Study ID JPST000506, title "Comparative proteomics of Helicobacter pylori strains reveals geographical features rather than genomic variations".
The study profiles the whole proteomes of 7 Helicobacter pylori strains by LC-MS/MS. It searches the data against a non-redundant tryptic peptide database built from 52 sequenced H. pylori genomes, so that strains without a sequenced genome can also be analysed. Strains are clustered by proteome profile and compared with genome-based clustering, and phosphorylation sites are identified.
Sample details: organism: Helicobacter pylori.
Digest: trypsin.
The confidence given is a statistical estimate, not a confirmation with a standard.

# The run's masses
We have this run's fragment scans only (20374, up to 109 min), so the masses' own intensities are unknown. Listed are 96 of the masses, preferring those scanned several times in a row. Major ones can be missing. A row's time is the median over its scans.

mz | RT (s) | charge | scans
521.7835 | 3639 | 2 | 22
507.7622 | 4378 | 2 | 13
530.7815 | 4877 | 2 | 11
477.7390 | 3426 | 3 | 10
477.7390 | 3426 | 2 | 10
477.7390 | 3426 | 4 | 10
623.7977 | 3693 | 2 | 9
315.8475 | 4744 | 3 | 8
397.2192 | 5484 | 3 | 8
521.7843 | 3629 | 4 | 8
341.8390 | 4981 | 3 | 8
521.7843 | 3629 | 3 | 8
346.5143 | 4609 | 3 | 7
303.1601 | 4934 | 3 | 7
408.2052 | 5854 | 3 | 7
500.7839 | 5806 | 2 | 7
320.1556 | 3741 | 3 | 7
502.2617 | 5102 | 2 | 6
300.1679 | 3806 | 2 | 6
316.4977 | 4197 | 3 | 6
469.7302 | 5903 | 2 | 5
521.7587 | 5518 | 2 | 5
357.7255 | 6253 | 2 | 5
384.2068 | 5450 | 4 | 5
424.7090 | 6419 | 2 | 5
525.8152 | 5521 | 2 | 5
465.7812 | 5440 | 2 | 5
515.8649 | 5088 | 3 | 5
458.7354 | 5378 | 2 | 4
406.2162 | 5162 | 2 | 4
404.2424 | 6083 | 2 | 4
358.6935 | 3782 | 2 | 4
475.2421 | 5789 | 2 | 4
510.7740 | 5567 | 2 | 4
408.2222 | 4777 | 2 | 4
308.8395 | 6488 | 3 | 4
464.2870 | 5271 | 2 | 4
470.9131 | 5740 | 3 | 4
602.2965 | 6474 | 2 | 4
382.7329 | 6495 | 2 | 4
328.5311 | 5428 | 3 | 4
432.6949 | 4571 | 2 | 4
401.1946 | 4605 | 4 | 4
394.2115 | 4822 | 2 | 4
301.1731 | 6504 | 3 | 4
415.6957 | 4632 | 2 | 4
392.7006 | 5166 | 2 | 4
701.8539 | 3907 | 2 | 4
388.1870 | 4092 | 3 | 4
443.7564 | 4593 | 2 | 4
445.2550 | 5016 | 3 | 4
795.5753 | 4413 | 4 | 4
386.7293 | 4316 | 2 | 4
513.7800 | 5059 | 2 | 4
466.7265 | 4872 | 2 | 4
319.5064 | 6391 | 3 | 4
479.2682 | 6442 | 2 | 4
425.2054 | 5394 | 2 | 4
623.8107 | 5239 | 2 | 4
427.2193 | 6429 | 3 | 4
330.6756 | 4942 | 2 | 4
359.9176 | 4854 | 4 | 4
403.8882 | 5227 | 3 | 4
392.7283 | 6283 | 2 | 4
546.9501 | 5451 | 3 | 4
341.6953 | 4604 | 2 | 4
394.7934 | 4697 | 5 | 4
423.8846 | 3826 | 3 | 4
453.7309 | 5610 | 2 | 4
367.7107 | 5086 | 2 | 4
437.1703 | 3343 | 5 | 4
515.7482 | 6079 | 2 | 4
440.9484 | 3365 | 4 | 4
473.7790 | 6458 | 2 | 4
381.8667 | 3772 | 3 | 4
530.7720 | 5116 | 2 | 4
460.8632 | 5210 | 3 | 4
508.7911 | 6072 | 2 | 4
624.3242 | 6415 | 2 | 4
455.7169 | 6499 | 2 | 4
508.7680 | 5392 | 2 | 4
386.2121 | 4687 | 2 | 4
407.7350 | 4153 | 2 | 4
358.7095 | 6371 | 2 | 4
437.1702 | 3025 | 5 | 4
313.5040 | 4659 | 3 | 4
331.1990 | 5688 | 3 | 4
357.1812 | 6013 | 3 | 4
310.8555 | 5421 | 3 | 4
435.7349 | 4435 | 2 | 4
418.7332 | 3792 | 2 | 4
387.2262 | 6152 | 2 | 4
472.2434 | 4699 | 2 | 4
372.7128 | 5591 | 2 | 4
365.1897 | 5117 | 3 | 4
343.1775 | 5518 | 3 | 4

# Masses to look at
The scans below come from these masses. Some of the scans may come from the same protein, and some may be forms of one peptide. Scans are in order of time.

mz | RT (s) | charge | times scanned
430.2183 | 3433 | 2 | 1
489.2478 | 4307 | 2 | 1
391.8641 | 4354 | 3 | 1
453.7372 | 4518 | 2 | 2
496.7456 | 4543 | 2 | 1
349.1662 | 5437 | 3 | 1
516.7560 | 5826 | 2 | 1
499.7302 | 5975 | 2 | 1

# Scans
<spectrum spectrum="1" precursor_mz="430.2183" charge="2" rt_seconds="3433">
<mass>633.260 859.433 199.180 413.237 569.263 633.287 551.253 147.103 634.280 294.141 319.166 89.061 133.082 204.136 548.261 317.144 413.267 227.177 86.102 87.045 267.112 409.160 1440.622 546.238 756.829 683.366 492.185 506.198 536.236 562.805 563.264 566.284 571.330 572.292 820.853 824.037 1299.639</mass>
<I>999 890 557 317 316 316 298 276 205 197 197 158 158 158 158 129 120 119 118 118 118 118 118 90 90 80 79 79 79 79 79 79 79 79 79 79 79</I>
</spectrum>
Ions assigned: 546.238 -> y4 | 633.260 -> y5 | 227.177 -> b2 | 566.284 -> b5 | 199.180 -> a2 | 859.433 -> precursor
Ranked matches:
- LISHDM[+15.9949]K [85%]
- another sequence or form [15%]

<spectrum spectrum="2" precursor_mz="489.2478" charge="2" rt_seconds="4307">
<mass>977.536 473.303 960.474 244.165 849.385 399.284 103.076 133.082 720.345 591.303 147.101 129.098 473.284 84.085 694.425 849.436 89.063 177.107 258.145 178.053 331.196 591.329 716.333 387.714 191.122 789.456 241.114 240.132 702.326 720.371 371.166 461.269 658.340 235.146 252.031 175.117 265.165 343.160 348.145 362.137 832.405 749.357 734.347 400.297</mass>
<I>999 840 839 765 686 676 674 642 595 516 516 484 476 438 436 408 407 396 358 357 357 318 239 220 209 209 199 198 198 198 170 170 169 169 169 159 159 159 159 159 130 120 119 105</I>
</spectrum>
Ions assigned: 244.165 -> y2 | 331.196 -> y3 | 591.303 -> y5 | 720.345 -> y6 | 849.385 -> y7 | 258.145 -> b2 | 734.347 -> b6 | 240.132 -> b2-H2O | 241.114 -> b2-NH3 | 716.333 -> b6-H2O
Ranked matches:
- KEEPYSPK [98%]

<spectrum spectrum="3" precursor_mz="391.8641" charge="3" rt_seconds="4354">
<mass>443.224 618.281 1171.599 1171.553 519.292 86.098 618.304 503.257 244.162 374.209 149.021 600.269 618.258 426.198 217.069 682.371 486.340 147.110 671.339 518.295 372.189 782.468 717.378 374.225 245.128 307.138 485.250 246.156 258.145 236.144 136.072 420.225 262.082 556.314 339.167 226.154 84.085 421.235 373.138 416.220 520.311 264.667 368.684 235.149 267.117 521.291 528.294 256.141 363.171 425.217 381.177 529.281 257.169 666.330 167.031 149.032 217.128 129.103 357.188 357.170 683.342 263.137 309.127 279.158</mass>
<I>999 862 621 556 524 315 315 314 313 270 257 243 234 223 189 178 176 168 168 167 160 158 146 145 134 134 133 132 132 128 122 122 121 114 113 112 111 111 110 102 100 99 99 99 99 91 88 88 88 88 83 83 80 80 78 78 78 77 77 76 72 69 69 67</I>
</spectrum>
Ions assigned: 246.156 -> y2 | 374.209 -> y3 | 503.257 -> y4 | 618.281 -> y5 | 258.145 -> b2 | 372.189 -> b3 | 443.224 -> b4 | 556.314 -> b5 | 671.339 -> b6 | 357.188 -> y3-NH3 | 485.250 -> y4-H2O | 600.269 -> y5-H2O | 425.217 -> b4-H2O | 426.198 -> b4-NH3 | 373.138 -> int(DEQ) | 86.098 -> imm(L/I)
Ranked matches:
- KENAIDEQAR [99%]

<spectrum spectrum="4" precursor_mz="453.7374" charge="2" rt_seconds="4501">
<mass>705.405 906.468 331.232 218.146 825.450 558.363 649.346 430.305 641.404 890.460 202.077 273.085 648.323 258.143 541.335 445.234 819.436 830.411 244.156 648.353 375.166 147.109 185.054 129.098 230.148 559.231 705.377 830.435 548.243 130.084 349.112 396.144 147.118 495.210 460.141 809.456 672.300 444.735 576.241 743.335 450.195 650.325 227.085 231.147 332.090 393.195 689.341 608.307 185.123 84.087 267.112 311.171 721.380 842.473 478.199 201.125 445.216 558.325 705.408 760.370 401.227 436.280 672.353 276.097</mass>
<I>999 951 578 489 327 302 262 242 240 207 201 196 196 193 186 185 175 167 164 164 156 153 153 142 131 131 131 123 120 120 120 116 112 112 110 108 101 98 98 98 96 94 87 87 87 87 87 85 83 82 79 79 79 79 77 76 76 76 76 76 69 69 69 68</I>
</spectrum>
Ions assigned: 218.146 -> y2 | 331.232 -> y3 | 430.305 -> y4 | 558.363 -> y5 | 705.405 -> y6 | 819.436 -> y7 | 349.112 -> b3 | 576.241 -> b5 | 689.341 -> b6 | 760.370 -> b7 | 130.084 -> y1-NH3 | 201.125 -> y2-NH3 | 541.335 -> y5-NH3 | 185.054 -> b2-NH3 | 332.090 -> b3-NH3 | 460.141 -> b4-NH3 | 672.300 -> b6-NH3 | 743.335 -> b7-NH3 | 444.735 -> precursor-H2O 2+ | 445.234 -> precursor-NH3 2+ | 906.468 -> precursor
Ranked matches:
- SNM[+15.9949]QVLAK [99%]

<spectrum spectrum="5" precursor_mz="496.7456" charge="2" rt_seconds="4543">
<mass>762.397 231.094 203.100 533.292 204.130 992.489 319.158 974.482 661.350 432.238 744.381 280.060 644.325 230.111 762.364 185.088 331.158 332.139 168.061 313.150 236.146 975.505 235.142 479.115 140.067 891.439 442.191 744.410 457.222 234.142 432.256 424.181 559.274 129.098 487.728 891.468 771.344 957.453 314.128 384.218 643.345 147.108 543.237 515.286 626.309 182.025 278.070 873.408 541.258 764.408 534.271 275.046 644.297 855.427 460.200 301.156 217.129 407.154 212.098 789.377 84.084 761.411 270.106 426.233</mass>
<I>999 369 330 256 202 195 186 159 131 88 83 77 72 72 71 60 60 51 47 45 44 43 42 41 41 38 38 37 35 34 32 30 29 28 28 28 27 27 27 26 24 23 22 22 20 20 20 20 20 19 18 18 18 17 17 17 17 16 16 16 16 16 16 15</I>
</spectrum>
Ions assigned: 204.130 -> y2 | 319.158 -> y3 | 432.238 -> y4 | 533.292 -> y5 | 661.350 -> y6 | 762.397 -> y7 | 891.439 -> y8 | 231.094 -> b2 | 332.139 -> b3 | 460.200 -> b4 | 789.377 -> b7 | 301.156 -> y3-H2O | 515.286 -> y5-H2O | 643.345 -> y6-H2O | 644.325 -> y6-NH3 | 744.381 -> y7-H2O | 314.128 -> b3-H2O | 442.191 -> b4-H2O | 543.237 -> b5-H2O | 771.344 -> b7-H2O | 203.100 -> a2 | 992.489 -> precursor | 230.111 -> int(TQ) | 313.150 -> int(TQT-H2O) | 331.158 -> int(TQT)
Ranked matches:
- TETQTIDGK [99%]

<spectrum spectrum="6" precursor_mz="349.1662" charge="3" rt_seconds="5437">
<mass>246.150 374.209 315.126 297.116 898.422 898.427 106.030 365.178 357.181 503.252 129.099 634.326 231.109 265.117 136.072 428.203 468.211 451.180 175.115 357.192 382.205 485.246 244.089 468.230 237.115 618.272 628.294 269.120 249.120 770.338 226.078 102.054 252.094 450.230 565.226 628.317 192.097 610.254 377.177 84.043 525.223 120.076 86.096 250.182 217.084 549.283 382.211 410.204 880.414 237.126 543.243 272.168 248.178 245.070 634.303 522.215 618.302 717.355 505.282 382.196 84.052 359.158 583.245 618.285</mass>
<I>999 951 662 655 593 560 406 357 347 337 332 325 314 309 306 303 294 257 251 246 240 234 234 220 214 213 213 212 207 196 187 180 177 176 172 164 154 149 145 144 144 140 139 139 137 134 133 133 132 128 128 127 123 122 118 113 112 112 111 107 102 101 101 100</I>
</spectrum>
Relative to scan 3, the neutral mass is about 128.09 Da lighter. The peaks in common include that scan's y2, y3, y4 and y5. Shifted by that mass: scan 3's b3 to 244.089 (b2 here), b4 to 315.126 (b3 here), b6 to 543.243 (b5 here).
Ions assigned: 175.115 -> y1 | 246.150 -> y2 | 374.209 -> y3 | 503.252 -> y4 | 618.285 -> y5 | 244.089 -> b2 | 315.126 -> b3 | 428.203 -> b4 | 543.243 -> b5 | 357.192 -> y3-NH3 | 485.246 -> y4-H2O | 357.181 -> y6-H2O 2+ | 898.427 -> y8-H2O | 226.078 -> b2-H2O | 297.116 -> b3-H2O | 410.204 -> b4-H2O | 525.223 -> b5-H2O | 102.054 -> a1 | 84.043 -> imm(E-H2O) | 86.096 -> imm(L/I)
Ranked matches:
- ENAIDEQAR [99%]

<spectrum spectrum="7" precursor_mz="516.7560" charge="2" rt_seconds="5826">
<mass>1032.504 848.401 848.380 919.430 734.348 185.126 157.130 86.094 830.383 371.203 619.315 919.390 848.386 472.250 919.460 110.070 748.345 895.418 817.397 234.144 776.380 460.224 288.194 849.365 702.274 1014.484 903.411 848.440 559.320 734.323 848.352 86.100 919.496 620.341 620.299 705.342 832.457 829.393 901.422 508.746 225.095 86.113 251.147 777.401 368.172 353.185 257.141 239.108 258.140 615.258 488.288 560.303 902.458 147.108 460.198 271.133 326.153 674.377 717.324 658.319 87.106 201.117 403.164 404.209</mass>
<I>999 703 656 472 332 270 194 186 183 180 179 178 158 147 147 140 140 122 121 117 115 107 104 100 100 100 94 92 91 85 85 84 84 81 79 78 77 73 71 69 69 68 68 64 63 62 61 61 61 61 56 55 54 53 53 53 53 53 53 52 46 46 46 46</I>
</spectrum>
Ions assigned: 234.144 -> y2 | 371.203 -> y3 | 472.250 -> y4 | 619.315 -> y5 | 734.348 -> y6 | 848.386 -> y7 | 919.430 -> y8 | 460.224 -> y8 2+ | 185.126 -> b2 | 717.324 -> y6-NH3 | 830.383 -> y7-H2O | 901.422 -> y8-H2O | 1032.504 -> precursor | 86.094 -> imm(L/I) | 110.070 -> imm(H)
Ranked matches:
- IANDFTHSK [99%]

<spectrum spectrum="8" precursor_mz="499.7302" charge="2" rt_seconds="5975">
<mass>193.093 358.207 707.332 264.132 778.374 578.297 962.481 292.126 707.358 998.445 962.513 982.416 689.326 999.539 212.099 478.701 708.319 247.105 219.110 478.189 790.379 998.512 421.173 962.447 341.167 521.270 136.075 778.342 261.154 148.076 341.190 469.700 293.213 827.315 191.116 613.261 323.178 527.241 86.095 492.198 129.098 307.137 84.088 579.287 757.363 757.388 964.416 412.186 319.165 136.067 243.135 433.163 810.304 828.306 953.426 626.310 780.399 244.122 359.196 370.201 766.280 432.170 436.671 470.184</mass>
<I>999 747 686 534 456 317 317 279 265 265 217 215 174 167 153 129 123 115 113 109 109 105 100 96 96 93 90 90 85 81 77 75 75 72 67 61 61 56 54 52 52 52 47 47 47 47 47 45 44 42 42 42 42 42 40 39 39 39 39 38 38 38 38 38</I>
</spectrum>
Ions assigned: 261.154 -> y2 | 358.207 -> y3 | 521.270 -> y4 | 578.297 -> y5 | 707.332 -> y6 | 778.374 -> y7 | 292.126 -> b2 | 421.173 -> b3 | 478.189 -> b4 | 689.326 -> y6-H2O | 264.132 -> a2 | 136.075 -> imm(Y)
Ranked matches:
- [+57.0215]-YAEGYPNK [85%]
- another sequence or form [15%]

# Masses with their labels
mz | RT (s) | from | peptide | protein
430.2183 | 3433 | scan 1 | LISHDM[+15.9949]K | fur
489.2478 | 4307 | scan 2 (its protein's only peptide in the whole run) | KEEPYSPK | Lipooligosaccharide 5G8 epitope biosynthesis-associated protein (Lex2B) (A0AB36KMQ1) (rests on one peptide)
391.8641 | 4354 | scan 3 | KENAIDEQAR | Competence protein (A0A024C9F8)
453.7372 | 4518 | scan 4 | SNM[+15.9949]QVLAK | glyA
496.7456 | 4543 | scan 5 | TETQTIDGK | babB
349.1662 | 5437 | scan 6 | ENAIDEQAR | Competence protein (A0A024C9F8)
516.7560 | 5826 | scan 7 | IANDFTHSK | a variant or close relative of Competence protein (A0A024C9F8)
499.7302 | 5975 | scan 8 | [+57.0215]-YAEGYPNK | glyA

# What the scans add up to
- Scans 3, 6 and 7: 3 peptides of Competence protein (AA973_05590, A0A024C9F8) or of its close relatives.
- Scans 4 and 8: 2 peptides of Serine hydroxymethyltransferase (glyA, P56089). These scans cover residues 52-59 and 288-295 of its 416 residues.